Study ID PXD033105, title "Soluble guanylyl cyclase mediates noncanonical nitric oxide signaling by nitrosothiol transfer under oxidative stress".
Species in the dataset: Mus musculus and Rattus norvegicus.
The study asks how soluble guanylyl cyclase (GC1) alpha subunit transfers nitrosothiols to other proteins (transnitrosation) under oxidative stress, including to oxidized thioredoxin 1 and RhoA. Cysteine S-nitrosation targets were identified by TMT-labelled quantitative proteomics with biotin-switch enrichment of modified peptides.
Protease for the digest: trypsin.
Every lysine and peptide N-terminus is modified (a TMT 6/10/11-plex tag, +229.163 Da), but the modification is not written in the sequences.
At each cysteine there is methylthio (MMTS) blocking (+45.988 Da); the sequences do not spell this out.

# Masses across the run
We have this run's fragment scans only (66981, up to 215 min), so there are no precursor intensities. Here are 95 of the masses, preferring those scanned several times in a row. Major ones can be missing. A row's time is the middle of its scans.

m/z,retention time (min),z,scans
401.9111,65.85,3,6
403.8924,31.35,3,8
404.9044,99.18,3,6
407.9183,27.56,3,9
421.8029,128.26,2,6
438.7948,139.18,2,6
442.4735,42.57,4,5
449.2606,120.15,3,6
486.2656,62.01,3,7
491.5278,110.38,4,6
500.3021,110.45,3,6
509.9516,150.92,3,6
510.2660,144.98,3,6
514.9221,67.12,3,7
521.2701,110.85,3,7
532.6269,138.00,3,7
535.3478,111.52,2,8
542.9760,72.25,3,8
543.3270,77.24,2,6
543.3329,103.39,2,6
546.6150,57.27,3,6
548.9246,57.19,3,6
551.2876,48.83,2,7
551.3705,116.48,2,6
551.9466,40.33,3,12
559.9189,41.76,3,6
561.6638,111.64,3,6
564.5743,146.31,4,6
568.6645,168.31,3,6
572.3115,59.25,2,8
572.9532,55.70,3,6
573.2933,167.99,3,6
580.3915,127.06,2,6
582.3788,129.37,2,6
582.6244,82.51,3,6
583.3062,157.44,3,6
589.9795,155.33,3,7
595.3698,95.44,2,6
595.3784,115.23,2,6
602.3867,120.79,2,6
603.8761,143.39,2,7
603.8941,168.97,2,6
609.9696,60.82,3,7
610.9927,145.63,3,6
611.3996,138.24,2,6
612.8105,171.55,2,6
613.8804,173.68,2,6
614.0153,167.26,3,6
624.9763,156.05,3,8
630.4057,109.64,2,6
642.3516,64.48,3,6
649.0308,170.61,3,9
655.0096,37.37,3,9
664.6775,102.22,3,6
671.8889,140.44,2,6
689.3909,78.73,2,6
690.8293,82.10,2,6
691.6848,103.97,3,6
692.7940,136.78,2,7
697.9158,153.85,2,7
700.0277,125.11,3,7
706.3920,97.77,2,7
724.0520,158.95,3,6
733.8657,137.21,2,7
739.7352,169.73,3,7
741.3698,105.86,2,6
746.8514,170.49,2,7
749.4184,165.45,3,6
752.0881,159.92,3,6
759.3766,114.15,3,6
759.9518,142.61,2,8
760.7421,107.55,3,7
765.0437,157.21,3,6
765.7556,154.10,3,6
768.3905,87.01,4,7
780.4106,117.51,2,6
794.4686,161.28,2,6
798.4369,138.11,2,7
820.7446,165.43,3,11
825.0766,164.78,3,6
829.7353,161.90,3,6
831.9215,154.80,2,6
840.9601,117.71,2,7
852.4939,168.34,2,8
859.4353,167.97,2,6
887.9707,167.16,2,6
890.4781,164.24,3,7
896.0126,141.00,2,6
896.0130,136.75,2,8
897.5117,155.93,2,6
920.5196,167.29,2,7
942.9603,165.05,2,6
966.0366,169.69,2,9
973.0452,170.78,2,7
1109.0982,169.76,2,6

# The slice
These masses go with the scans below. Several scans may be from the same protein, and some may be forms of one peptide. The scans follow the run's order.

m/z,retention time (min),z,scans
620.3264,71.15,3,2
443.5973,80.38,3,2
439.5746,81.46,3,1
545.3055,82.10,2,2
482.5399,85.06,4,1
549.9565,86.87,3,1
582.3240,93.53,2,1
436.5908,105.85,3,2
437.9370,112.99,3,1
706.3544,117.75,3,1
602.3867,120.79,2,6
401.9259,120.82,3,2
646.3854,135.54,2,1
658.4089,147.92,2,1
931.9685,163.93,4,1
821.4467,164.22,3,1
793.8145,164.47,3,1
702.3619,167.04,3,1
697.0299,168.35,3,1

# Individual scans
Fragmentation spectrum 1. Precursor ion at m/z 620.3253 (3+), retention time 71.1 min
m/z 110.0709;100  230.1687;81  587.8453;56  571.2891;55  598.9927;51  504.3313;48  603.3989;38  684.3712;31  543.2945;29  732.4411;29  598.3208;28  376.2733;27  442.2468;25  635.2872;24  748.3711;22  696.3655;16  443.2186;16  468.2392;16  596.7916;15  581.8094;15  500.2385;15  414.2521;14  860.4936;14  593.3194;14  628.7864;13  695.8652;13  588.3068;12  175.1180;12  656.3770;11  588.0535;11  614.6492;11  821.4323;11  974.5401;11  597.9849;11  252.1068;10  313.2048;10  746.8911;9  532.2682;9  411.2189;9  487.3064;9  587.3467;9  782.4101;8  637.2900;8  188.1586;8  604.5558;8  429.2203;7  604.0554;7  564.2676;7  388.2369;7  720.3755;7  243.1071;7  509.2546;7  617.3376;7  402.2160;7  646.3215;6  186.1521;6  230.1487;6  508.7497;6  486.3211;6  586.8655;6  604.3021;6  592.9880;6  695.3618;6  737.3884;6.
Matched peaks: 110.0709 imm H; 230.1687 intact tag; 571.2891 b3-CH4SO; 598.9927 parent-CH4SO(3+); 504.3313 y2; 603.3989 y3; 684.3712 b4-CH4SO; 732.4411 y4; 376.2733 y1; 442.2468 b2-CH4SO; 635.2872 b3; 748.3711 b4; 443.2186 b5(2+); 500.2385 b6(2+); 860.4936 y5; 628.7864 b8(2+); 614.6492 parent-NH3(3+); 821.4323 b5-CH4SO; 974.5401 y6; 487.3064 y2-NH3; 564.2676 b7(2+); 720.3755 a4; 486.3211 y2-H2O
Assignment: M[Oxidation]EELHNQEVQK, 99%
Protein: Non-POU domain-containing octamer-binding protein (Nono, Q99K48, Mus musculus)

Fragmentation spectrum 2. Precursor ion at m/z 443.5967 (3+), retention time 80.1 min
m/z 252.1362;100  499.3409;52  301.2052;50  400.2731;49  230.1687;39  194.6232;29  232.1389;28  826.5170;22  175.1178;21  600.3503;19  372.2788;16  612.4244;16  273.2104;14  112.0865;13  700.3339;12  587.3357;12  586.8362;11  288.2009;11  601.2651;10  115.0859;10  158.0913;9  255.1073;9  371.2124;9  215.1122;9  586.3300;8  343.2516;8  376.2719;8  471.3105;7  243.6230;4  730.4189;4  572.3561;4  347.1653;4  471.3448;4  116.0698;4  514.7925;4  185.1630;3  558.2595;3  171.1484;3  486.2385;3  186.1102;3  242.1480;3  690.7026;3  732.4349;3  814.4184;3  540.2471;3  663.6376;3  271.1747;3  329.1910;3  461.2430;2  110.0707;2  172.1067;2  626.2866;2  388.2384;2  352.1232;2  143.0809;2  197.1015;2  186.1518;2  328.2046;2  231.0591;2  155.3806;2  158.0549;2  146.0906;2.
Matched peaks: 252.1362 y4(2+); 499.3409 b3; 301.2052 b1; 400.2731 b2; 230.1687 intact tag; 194.6232 y3(2+); 232.1389 y2; 826.5170 b6; 175.1178 y1; 372.2788 a2; 612.4244 b4; 273.2104 a1; 112.0865 imm R-NH3; 700.3339 y6-NH3; 601.2651 y5-NH3; 158.0913 y1-NH3; 371.2124 y3-NH3; 215.1122 y2-NH3; 243.6230 y4-NH3(2+); 471.3448 a3; 514.7925 y9(2+); 486.2385 y4-NH3; 186.1102 y3-NH3(2+); 388.2384 y3; 231.0591 internal DD
Assignment: AVVIVDDRGR, 99%
Protein: Non-POU domain-containing octamer-binding protein (Nono, Q99K48, Mus musculus) (or a close relative)

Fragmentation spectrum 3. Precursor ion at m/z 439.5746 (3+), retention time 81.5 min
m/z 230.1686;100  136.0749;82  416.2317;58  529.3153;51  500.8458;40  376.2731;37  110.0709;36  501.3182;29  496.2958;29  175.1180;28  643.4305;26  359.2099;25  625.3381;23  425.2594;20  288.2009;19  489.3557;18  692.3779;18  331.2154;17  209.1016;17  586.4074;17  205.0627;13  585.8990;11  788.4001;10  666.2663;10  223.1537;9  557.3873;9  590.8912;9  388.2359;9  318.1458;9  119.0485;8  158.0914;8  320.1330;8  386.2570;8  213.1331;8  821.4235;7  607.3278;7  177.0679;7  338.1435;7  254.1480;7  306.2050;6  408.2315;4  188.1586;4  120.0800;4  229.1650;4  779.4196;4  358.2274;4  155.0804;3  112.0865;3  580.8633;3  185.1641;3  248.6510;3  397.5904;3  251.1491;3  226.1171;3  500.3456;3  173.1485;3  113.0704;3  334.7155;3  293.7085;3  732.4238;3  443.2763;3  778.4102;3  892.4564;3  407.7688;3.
Matched peaks: 230.1686 intact tag; 136.0749 imm Y; 416.2317 b2; 529.3153 b3; 110.0709 imm H; 501.3182 a3; 496.2958 y4; 175.1180 y1; 359.2099 b1; 625.3381 y5; 425.2594 y3; 288.2009 y2; 692.3779 b4; 331.2154 a1; 209.1016 internal AH; 788.4001 y6; 223.1537 internal HI-CO; 388.2359 a2; 158.0914 y1-NH3; 320.1330 internal EAH-H2O; 213.1331 y3(2+); 821.4235 b5; 607.3278 y5-H2O; 338.1435 internal EAH; 408.2315 y3-NH3; 112.0865 imm R-NH3; 248.6510 y4(2+); 251.1491 internal HI; 892.4564 b6
Assignment: EGIYEAHIR, 99%
Protein: H(+)/Cl(-) exchange transporter 3 (Clcn3, P51792, Rattus norvegicus)

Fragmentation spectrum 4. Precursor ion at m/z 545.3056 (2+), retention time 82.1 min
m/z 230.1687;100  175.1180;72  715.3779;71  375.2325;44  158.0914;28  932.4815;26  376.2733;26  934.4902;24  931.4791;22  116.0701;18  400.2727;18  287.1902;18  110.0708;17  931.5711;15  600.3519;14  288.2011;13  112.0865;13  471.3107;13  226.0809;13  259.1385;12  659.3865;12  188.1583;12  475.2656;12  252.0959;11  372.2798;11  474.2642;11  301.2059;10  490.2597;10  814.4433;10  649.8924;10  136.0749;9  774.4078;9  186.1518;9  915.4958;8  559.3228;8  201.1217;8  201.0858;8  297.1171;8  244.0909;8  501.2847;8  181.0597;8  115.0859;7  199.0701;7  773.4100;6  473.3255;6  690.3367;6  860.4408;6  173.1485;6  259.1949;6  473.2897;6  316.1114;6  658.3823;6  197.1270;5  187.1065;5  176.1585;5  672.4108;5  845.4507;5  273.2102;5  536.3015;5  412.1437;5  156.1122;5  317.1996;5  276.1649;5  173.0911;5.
Matched peaks: 230.1687 intact tag; 175.1180 y1; 715.3779 b5; 375.2325 y3; 158.0914 y1-NH3; 400.2727 b2; 287.1902 b1; 600.3519 b4; 112.0865 imm R-NH3; 471.3107 b3; 259.1385 y2-NH3; 372.2798 a2; 490.2597 y4; 814.4433 b6; 915.4958 b7; 690.3367 y6; 259.1949 a1; 316.1114 internal AED; 536.3015 parent-H2O(2+); 276.1649 y2
Assignment: GLAEDVTR, 99%
Protein: Paralemmin-1 (Palm, Q920Q0, Rattus norvegicus)

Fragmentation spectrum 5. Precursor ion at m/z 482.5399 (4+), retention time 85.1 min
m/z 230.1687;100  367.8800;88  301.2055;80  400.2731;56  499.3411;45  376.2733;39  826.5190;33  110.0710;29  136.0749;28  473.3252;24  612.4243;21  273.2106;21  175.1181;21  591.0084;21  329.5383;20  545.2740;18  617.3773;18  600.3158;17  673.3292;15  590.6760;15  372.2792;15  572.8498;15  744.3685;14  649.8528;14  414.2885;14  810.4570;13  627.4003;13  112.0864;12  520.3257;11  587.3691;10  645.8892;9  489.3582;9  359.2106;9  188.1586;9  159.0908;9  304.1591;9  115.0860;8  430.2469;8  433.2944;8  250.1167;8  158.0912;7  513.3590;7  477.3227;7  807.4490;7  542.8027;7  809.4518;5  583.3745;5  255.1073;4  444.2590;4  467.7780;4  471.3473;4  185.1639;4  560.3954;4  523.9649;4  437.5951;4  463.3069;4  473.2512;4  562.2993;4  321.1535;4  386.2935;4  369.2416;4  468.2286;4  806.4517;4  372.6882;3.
Relative to scan 2, this peptide measures about 598.36 Da heavier. Recurring here: that scan's b1, b2, b3, b4 and b6.
Matched peaks: 230.1687 intact tag; 367.8800 y8(3+); 301.2055 b1; 400.2731 b2; 499.3411 b3; 376.2733 y1; 826.5190 b6; 612.4243 b4; 273.2106 a1; 329.5383 y7(3+); 617.3773 y4; 600.3158 y9-NH3(2+); 372.2792 a2; 649.8528 y10-NH3(2+); 112.0864 imm R-NH3; 520.3257 y3; 433.2944 y2; 542.8027 y8-NH3(2+); 471.3473 a3; 437.5951 b10(3+)
Assignment: AVVIVDDRGRPSGK, 99%
Protein: Non-POU domain-containing octamer-binding protein (Nono, Q99K48, Mus musculus)

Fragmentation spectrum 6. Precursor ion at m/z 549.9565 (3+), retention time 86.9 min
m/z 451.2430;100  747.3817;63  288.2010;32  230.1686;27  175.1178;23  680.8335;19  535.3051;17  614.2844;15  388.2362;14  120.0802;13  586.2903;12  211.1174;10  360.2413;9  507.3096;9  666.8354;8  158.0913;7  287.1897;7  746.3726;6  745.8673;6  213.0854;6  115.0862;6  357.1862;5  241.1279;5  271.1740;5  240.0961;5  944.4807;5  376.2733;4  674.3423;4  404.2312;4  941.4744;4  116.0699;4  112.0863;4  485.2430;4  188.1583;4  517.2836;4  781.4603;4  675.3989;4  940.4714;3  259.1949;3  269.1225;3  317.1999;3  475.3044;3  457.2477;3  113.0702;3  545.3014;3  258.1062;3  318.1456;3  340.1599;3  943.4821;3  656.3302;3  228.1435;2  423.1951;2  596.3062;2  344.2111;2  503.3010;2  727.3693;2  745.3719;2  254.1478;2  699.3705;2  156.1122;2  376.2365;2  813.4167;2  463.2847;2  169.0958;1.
Matched peaks: 451.2430 y7(2+); 747.3817 b5; 288.2010 y2; 230.1686 intact tag; 175.1178 y1; 680.8335 b10(2+); 535.3051 b3; 388.2362 b2; 120.0802 imm F; 360.2413 a2; 507.3096 a3; 158.0913 y1-NH3; 287.1897 b1; 213.0854 internal PD; 357.1862 internal ARE; 271.1740 y2-NH3; 240.0961 internal EQ-H2O; 674.3423 y5; 112.0863 imm R-NH3; 485.2430 internal AREQ; 259.1949 a1; 545.3014 y4; 258.1062 internal EQ; 656.3302 y5-H2O; 228.1435 internal AR; 813.4167 y6-NH3
Assignment: GTFPDAREQEIR, 99%
Protein: Non-POU domain-containing octamer-binding protein (Nono, Q99K48, Mus musculus)

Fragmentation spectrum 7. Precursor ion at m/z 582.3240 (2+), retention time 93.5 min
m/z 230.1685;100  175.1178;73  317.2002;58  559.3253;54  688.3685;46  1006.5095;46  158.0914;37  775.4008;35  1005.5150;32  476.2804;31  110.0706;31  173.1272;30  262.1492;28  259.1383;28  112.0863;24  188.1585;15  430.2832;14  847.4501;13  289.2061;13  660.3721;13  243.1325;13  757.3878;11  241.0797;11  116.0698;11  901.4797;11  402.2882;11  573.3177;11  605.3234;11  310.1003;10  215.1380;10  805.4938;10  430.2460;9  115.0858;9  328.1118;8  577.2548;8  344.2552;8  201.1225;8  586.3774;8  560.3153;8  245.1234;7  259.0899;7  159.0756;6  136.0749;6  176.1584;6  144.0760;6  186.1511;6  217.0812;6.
Matched peaks: 230.1685 intact tag; 175.1178 y1; 317.2002 b1; 559.3253 b3; 688.3685 b4; 158.0914 y1-NH3; 775.4008 b5; 476.2804 y4; 173.1272 internal SI-CO; 259.1383 y2-NH3; 112.0863 imm R-NH3; 430.2832 b2; 847.4501 y7; 289.2061 a1; 660.3721 a4; 243.1325 internal LE; 757.3878 b5-H2O; 241.0797 internal EE-H2O; 402.2882 a2; 573.3177 parent-H2O(2+); 605.3234 y5; 215.1380 internal IT; 201.1225 internal SI; 259.0899 internal EE; 217.0812 internal ES
Assignment: SLEESITR, 99%
Protein: Paralemmin-1 (Palm, Q920Q0, Rattus norvegicus)

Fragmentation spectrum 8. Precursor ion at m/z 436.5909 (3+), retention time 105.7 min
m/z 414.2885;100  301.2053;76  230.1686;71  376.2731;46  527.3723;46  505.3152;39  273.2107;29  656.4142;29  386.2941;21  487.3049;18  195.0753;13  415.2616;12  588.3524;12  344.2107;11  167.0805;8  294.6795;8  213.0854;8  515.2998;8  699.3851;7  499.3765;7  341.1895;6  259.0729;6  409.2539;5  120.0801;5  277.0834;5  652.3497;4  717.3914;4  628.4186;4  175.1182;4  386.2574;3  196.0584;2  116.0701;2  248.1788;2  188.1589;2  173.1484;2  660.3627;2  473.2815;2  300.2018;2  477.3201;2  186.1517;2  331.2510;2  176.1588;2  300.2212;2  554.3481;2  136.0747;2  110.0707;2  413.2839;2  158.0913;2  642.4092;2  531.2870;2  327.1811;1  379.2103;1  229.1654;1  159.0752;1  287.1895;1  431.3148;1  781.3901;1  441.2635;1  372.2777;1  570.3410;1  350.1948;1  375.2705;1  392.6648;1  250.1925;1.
Matched peaks: 414.2885 b2; 301.2053 b1; 230.1686 intact tag; 376.2731 y1; 527.3723 b3; 505.3152 y2; 273.2107 a1; 656.4142 b4; 386.2941 a2; 487.3049 y2-H2O; 588.3524 y3-CH4SO; 499.3765 a3; 259.0729 internal EM[Oxidation]-H2O; 277.0834 internal EM[Oxidation]; 652.3497 y3; 717.3914 y4-CH4SO; 628.4186 a4; 781.3901 y4
Assignment: ALIEM[Oxidation]EK, 99%
Protein: Non-POU domain-containing octamer-binding protein (Nono, Q99K48, Mus musculus)

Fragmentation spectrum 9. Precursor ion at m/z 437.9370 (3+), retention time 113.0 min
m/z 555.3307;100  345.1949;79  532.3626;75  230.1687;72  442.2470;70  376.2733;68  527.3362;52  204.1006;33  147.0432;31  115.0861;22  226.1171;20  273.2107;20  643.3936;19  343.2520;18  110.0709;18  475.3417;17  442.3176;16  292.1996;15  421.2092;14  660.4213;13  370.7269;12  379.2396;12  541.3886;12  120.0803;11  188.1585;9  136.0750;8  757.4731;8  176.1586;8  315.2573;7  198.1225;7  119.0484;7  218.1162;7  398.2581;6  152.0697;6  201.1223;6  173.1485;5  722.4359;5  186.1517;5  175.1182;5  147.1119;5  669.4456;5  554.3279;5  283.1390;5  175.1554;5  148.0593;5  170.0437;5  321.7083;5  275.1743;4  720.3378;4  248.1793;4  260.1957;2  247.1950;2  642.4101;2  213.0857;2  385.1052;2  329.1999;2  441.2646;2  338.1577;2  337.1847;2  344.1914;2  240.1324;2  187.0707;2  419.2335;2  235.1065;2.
Matched peaks: 555.3307 b3; 345.1949 b1; 532.3626 y3; 230.1687 intact tag; 442.2470 b2; 376.2733 y1; 527.3362 a3; 226.1171 internal PQ; 643.3936 y4-NH3; 475.3417 y2; 660.4213 y4; 370.7269 y5-NH3(2+); 379.2396 y5(2+); 757.4731 y5; 198.1225 internal PQ-CO; 283.1390 internal PQG; 642.4101 y4-H2O
Assignment: DPLPQGVK, 99%
Protein: Paralemmin-1 (Palm, Q920Q0, Rattus norvegicus)

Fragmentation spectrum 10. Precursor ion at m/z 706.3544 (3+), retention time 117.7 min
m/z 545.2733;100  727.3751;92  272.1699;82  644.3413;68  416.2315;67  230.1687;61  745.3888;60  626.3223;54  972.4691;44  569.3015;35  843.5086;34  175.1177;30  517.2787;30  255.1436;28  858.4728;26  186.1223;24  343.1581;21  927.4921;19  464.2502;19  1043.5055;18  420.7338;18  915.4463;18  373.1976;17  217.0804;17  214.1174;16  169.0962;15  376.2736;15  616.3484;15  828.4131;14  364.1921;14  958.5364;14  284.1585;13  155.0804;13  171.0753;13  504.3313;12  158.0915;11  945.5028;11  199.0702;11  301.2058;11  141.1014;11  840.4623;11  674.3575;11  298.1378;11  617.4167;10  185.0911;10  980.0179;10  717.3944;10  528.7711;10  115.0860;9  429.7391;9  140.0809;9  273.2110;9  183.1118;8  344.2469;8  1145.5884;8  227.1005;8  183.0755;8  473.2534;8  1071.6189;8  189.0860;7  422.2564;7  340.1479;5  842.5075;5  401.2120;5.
Matched peaks: 545.2733 b3; 727.3751 y7; 272.1699 y2; 644.3413 b4; 416.2315 b2; 230.1687 intact tag; 745.3888 b5; 626.3223 y6; 972.4691 y10; 569.3015 y5; 175.1177 y1; 517.2787 a3; 255.1436 y2-NH3; 858.4728 b6; 927.4921 b7-H2O; 1043.5055 y11; 915.4463 y9; 217.0804 internal SE; 169.0962 internal PA; 616.3484 a4; 828.4131 y8; 364.1921 y7(2+); 155.0804 internal GP; 171.0753 internal ST-H2O; 158.0915 y1-NH3; 945.5028 b7; 199.0702 internal SE-H2O; 301.2058 b1; 141.1014 internal PA-CO; 840.4623 b6-H2O; 298.1378 internal PAE; 717.3944 a5; 273.2110 a1; 1145.5884 b9; 227.1005 internal EP; 189.0860 internal ST; 401.2120 y3
Assignment: ADEVTLSEAGSTTGPAEPR, 99%
Protein: Paralemmin-1 (Palm, Q920Q0, Rattus norvegicus)

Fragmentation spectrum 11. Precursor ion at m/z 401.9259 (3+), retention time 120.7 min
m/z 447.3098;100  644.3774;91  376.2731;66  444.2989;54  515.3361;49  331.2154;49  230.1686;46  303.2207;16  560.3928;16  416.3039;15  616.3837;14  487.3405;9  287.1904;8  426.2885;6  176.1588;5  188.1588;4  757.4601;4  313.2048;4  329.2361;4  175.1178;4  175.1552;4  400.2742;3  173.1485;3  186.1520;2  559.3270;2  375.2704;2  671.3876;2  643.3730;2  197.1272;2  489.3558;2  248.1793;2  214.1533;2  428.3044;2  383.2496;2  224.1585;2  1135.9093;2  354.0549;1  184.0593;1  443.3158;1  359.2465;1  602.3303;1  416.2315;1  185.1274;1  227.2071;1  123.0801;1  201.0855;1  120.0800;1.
Matched peaks: 447.3098 y2; 644.3774 b4; 376.2731 y1; 444.2989 b2; 515.3361 b3; 331.2154 b1; 230.1686 intact tag; 303.2207 a1; 560.3928 y3; 416.3039 a2; 616.3837 a4; 487.3405 a3; 426.2885 b2-H2O; 757.4601 b5; 224.1585 y2(2+); 359.2465 y1-NH3; 185.1274 internal LA; 201.0855 internal AE
Assignment: TLAEIAK, 98%
Protein: Non-POU domain-containing octamer-binding protein (Nono, Q99K48, Mus musculus) (or a close relative)

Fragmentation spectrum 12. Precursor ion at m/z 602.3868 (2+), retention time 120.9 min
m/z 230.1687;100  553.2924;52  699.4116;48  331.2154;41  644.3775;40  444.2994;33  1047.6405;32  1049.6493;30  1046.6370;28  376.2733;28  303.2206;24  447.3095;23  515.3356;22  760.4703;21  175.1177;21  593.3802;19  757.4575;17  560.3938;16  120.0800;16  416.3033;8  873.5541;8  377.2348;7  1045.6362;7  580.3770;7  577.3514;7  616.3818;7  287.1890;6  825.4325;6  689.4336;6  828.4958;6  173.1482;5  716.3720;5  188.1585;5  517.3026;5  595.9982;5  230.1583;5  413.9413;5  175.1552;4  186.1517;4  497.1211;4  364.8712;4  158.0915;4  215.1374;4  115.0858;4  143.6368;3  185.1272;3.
The same neutral mass as scan 11, in a different charge state and at about the same time. Recurring here: scan 11's b1, b2, b3, b4, b5, y1, y2 and y3.
Matched peaks: 230.1687 intact tag; 331.2154 b1; 644.3775 b4; 444.2994 b2; 376.2733 y1; 303.2206 a1; 447.3095 y2; 515.3356 b3; 760.4703 y5; 593.3802 parent-H2O(2+); 757.4575 b5; 560.3938 y3; 416.3033 a2; 873.5541 y6; 616.3818 a4; 689.4336 y4; 828.4958 b6; 185.1272 internal LA
Assignment: TLAEIAK, 98%
Protein: Non-POU domain-containing octamer-binding protein (Nono, Q99K48, Mus musculus) (or a close relative)

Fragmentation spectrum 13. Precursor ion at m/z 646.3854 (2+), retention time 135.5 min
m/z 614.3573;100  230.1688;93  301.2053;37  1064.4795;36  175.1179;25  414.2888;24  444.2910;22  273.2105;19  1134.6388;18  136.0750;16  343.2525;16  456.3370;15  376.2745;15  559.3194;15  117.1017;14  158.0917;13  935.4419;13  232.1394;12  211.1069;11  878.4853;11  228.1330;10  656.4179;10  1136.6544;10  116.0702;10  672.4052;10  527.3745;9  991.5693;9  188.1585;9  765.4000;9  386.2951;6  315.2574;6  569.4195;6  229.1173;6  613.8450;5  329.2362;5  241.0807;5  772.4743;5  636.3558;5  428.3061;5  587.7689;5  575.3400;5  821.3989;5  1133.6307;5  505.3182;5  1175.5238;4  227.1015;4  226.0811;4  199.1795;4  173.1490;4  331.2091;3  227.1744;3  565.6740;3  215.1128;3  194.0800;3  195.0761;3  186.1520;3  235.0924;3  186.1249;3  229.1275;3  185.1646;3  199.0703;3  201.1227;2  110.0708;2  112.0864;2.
Against scan 8, the neutral mass is about 15.99 Da lighter. Shared peaks include scan 8's b1, b2, b3, b4, y1 and y2. Shifted by that mass: that scan's y3 to 636.3558, y4 to 765.4000.
Matched peaks: 230.1688 intact tag; 301.2053 b1; 414.2888 b2; 273.2105 a1; 376.2745 y1; 878.4853 y5; 656.4179 b4; 527.3745 b3; 991.5693 y6; 765.4000 y4; 386.2951 a2; 636.3558 y3; 505.3182 y2
Assignment: ALIEMEK, 99%
Protein: Non-POU domain-containing octamer-binding protein (Nono, Q99K48, Mus musculus)

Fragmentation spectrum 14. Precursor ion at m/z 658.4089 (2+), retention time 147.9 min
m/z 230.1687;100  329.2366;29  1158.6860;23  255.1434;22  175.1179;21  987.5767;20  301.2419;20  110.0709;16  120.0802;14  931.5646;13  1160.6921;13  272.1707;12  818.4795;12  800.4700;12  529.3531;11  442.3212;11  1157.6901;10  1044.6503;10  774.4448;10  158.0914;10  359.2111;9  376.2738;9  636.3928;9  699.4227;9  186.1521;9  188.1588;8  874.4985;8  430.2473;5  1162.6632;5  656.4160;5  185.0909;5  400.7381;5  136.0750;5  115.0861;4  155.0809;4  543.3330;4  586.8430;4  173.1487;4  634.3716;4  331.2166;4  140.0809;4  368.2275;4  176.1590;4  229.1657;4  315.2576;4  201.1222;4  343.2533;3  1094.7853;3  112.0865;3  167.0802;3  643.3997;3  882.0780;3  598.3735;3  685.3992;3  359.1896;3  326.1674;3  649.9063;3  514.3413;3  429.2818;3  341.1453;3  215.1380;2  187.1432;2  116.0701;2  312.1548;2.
Matched peaks: 230.1687 intact tag; 329.2366 b1; 255.1434 y2-NH3; 175.1179 y1; 987.5767 y9; 301.2419 a1; 931.5646 b7; 272.1707 y2; 818.4795 b6; 800.4700 b6-H2O; 529.3531 b3; 442.3212 b2; 1044.6503 b8; 158.0914 y1-NH3; 699.4227 b5-H2O; 874.4985 y8; 368.2275 y3-NH3; 112.0865 imm R-NH3; 598.3735 b4-H2O
Assignment: VLSSTTLLPR, 99%
Protein: Paralemmin-1 (Palm, Q920Q0, Rattus norvegicus)

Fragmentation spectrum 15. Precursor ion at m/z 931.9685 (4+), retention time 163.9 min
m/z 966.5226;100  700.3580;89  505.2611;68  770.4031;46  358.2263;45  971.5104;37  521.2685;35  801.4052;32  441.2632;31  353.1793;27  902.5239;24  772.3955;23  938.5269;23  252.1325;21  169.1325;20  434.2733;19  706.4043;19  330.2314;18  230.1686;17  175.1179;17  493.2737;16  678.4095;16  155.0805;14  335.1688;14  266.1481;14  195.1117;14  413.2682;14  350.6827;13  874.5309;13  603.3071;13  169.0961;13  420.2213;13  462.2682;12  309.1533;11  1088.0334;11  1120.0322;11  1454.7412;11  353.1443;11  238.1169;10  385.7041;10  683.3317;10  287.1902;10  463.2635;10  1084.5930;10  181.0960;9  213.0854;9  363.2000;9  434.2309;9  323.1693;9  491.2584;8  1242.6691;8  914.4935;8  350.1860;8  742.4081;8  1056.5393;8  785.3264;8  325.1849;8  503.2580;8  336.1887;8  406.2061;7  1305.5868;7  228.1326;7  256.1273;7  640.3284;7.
Matched peaks: 966.5226 b8; 700.3580 y6; 505.2611 b3; 770.4031 b6; 358.2263 b2; 971.5104 y9; 521.2685 internal PPGTPA; 801.4052 y7; 441.2632 b3-CH4SO; 353.1793 internal PPGT; 902.5239 b8-CH4SO; 938.5269 a8; 252.1325 internal PPG; 706.4043 b6-CH4SO; 330.2314 a2; 230.1686 intact tag; 175.1179 y1; 155.0805 internal PG; 266.1481 internal PPA; 195.1117 internal PP; 350.6827 y6(2+); 603.3071 y5; 169.0961 internal PA; 420.2213 internal PAPPG; 462.2682 internal PPAPV; 1454.7412 y14; 238.1169 internal PGT-H2O; 683.3317 y6-NH3; 287.1902 b1; 1084.5930 y10; 213.0854 internal PD; 363.2000 internal PPAP; 323.1693 internal APPG; 1242.6691 y12; 914.4935 y8; 742.4081 a6; 256.1273 internal PGT
Assignment: GAM[Oxidation]PPAPVPPGTPAPPGPATMMPDGTLGLTPPTTER via the M+2 peak, 90%
Protein: Non-POU domain-containing octamer-binding protein (Nono, Q99K48, Mus musculus)

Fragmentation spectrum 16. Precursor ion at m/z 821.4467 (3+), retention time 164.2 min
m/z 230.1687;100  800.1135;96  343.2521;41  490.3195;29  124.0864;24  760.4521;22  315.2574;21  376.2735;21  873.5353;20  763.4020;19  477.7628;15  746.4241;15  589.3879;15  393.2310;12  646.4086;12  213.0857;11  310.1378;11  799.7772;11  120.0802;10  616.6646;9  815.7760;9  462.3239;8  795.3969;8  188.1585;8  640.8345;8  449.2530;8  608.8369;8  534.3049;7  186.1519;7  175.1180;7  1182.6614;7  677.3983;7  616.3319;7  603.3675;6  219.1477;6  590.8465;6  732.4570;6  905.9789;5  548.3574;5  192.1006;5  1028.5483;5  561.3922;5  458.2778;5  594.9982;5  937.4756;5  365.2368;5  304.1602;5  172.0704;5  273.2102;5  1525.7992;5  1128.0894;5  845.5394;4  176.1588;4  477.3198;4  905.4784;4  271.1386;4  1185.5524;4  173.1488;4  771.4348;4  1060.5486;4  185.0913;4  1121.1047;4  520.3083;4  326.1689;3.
Matched peaks: 230.1687 intact tag; 800.1135 parent-CH4SO(3+); 343.2521 b1; 490.3195 b2; 760.4521 b5; 315.2574 a1; 376.2735 y1; 873.5353 b6; 763.4020 y11-CH4SO(2+); 589.3879 b3; 646.4086 b4; 310.1378 internal PPD; 120.0802 imm F; 815.7760 parent-NH3(3+); 462.3239 a2; 795.3969 y11(2+); 640.8345 y8(2+); 608.8369 y8-CH4SO(2+); 1182.6614 b9; 732.4570 a5; 905.9789 y14-CH4SO(2+)+i; 1028.5483 y16-CH4SO(2+); 561.3922 a3; 937.4756 y14(2+); 1525.7992 y11-CH4SO; 845.5394 a6; 905.4784 y14-CH4SO(2+); 271.1386 internal VGN; 1060.5486 y16(2+); 326.1689 internal PDI
Assignment: LFVGNLPPDITEEEM[Oxidation]RK, 99%
Protein: Non-POU domain-containing octamer-binding protein (Nono, Q99K48, Mus musculus)

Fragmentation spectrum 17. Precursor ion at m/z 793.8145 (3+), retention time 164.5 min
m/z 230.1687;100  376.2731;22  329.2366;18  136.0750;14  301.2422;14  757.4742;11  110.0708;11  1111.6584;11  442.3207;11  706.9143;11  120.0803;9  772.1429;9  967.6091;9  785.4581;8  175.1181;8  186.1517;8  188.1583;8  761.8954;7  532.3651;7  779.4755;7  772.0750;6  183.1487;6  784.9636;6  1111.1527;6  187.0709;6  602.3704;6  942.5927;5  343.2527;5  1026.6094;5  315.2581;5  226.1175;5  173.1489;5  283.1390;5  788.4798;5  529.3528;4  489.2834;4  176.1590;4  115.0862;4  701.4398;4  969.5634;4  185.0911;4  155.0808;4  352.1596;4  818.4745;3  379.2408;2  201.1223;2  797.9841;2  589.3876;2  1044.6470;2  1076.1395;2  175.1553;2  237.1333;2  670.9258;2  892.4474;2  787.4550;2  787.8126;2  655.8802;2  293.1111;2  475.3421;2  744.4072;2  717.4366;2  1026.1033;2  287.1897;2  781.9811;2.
Against scan 14, this peptide measures about 1063.62 Da heavier. The peaks in common include scan 14's b1, b2, b3, b6 and b8.
Matched peaks: 230.1687 intact tag; 376.2731 y1; 329.2366 b1; 301.2422 a1; 757.4742 y5; 442.3207 b2; 706.9143 b11(2+); 967.6091 y7; 532.3651 y3; 283.1390 internal PQG; 529.3528 b3; 969.5634 y16(2+); 818.4745 b6; 379.2408 y5(2+); 1044.6470 b8; 787.8126 parent-H2O(3+); 475.3421 y2; 717.4366 b5; 1026.1033 y17(2+)
Assignment: VLSSTTLLPRDPLPQGVK, 99%
Protein: Paralemmin-1 (Palm, Q920Q0, Rattus norvegicus)

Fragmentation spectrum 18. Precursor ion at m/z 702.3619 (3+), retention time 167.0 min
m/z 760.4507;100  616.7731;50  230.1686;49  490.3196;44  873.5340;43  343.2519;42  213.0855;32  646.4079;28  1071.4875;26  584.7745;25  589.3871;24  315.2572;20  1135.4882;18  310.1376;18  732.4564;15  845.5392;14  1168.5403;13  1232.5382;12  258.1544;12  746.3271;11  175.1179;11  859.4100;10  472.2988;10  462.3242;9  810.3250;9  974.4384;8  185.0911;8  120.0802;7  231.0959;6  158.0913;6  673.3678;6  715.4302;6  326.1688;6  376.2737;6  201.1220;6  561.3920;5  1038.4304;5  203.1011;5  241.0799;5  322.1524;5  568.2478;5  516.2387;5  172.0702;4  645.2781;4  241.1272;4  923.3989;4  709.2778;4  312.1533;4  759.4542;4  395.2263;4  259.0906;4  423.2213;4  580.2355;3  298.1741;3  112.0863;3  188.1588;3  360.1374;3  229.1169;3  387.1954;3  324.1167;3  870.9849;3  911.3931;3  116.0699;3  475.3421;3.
Against scan 16, this peptide measures about 357.25 Da lighter. Shared peaks include that scan's b1, b2, b3, b4, b5 and b6. Shifted by that mass, divided by the ion's charge: scan 16's y11(2+) to 616.7731 (y10(2+) here).
Matched peaks: 760.4507 b5; 616.7731 y10(2+); 230.1686 intact tag; 490.3196 b2; 873.5340 b6; 343.2519 b1; 213.0855 internal PD; 646.4079 b4; 1071.4875 y9-CH4SO; 584.7745 y10-CH4SO(2+); 589.3871 b3; 315.2572 a1; 1135.4882 y9; 310.1376 internal PPD; 732.4564 a5; 845.5392 a6; 1168.5403 y10-CH4SO; 1232.5382 y10; 258.1544 y2-CH4SO; 746.3271 y6-CH4SO; 175.1179 y1; 859.4100 y7-CH4SO; 462.3242 a2; 810.3250 y6; 974.4384 y8-CH4SO; 185.0911 internal PD-CO; 120.0802 imm F; 231.0959 internal TE; 158.0913 y1-NH3; 326.1688 internal PDI; 201.1220 internal DI-CO; 561.3920 a3; 1038.4304 y8; 203.1011 internal TE-CO; 241.0799 internal EE-H2O; 322.1524 y2; 568.2478 y9(2+); 516.2387 y4-CH4SO; 172.0702 internal GN; 645.2781 y5-CH4SO; 709.2778 y5; 259.0906 internal EE; 423.2213 internal LPPD; 580.2355 y4; 112.0863 imm R-NH3; 360.1374 internal TEE; 229.1169 internal DI; 387.1954 y3-CH4SO
Assignment: LFVGNLPPDITEEEM[Oxidation]R, 99%
Protein: Non-POU domain-containing octamer-binding protein (Nono, Q99K48, Mus musculus)

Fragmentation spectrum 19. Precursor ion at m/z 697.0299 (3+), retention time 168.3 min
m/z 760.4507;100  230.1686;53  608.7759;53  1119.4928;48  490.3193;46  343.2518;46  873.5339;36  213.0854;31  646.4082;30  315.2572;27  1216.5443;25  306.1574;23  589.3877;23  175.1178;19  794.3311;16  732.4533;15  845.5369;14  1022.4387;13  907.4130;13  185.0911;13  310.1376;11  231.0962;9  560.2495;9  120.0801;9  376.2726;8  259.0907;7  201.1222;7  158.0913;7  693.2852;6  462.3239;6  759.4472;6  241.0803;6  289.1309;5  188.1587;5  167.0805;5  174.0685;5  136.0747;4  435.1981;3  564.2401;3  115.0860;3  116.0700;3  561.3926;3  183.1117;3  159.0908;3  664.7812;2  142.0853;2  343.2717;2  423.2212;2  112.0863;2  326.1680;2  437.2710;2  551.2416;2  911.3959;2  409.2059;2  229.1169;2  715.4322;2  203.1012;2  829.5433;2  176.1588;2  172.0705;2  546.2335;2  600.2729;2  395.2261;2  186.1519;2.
Compared with scan 18, this peptide measures about 16.00 Da lighter. Shared peaks include that scan's b1, b2, b3, b4, b5, b6 and y1. Shifted by that mass: scan 18's y2 to 306.1574, y4 to 564.2401, y5 to 693.2852, y6 to 794.3311, y8 to 1022.4387.
Matched peaks: 760.4507 b5; 230.1686 intact tag; 608.7759 y10(2+); 1119.4928 y9; 490.3193 b2; 343.2518 b1; 873.5339 b6; 213.0854 internal PD; 646.4082 b4; 315.2572 a1; 1216.5443 y10; 306.1574 y2; 589.3877 b3; 175.1178 y1; 794.3311 y6; 732.4533 a5; 845.5369 a6; 1022.4387 y8; 907.4130 y7; 185.0911 internal PD-CO; 310.1376 internal PPD; 231.0962 internal TE; 560.2495 y9(2+); 120.0801 imm F; 259.0907 internal EE; 201.1222 internal DI-CO; 158.0913 y1-NH3; 693.2852 y5; 462.3239 a2; 241.0803 internal EE-H2O; 289.1309 y2-NH3; 435.1981 y3; 564.2401 y4; 561.3926 a3; 423.2212 internal LPPD; 112.0863 imm R-NH3; 326.1680 internal PDI; 551.2416 y9-H2O(2+); 229.1169 internal DI; 203.1012 internal TE-CO; 172.0705 internal GN; 546.2335 y4-H2O
Assignment: LFVGNLPPDITEEEMR, 99%
Protein: Non-POU domain-containing octamer-binding protein (Nono, Q99K48, Mus musculus)

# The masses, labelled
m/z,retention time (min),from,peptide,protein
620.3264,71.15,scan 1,M[Oxidation]EELHNQEVQK,Nono
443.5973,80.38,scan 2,AVVIVDDRGR,Nono (or a close relative)
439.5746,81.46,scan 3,EGIYEAHIR,Clcn3
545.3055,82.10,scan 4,GLAEDVTR,Palm
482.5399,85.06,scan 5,AVVIVDDRGRPSGK,Nono
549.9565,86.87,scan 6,GTFPDAREQEIR,Nono
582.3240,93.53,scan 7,SLEESITR,Palm
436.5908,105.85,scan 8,ALIEM[Oxidation]EK,Nono
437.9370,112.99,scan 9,DPLPQGVK,Palm
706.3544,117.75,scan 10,ADEVTLSEAGSTTGPAEPR,Palm
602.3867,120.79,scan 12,TLAEIAK,Nono (or a close relative)
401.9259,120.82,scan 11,TLAEIAK,Nono (or a close relative)
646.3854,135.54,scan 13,ALIEMEK,Nono
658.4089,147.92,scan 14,VLSSTTLLPR,Palm
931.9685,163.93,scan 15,GAM[Oxidation]PPAPVPPGTPAPPGPATMMPDGTLGLTPPTTER via the M+2 peak,Nono
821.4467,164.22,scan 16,LFVGNLPPDITEEEM[Oxidation]RK,Nono
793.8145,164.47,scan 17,VLSSTTLLPRDPLPQGVK,Palm
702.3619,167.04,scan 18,LFVGNLPPDITEEEM[Oxidation]R,Nono
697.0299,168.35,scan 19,LFVGNLPPDITEEEMR,Nono

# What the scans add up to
- Scans 1, 2, 5, 6, 8, 11, 12, 13, 15, 16, 18 and 19: 9 peptides of Non-POU domain-containing octamer-binding protein (Nono, Q99K48, Mus musculus). These scans cover residues 78-94, 122-128, 179-192, 275-281, 328-338, 374-385 and 401-436 of its 473 residues. 2 of the peptides could also come from a close relative.
- Scans 4, 7, 9, 10, 14 and 17: 6 peptides of Paralemmin-1 (Palm, Q920Q0, Rattus norvegicus). These scans cover residues 83-90, 186-203 and 238-264 of its 383 residues.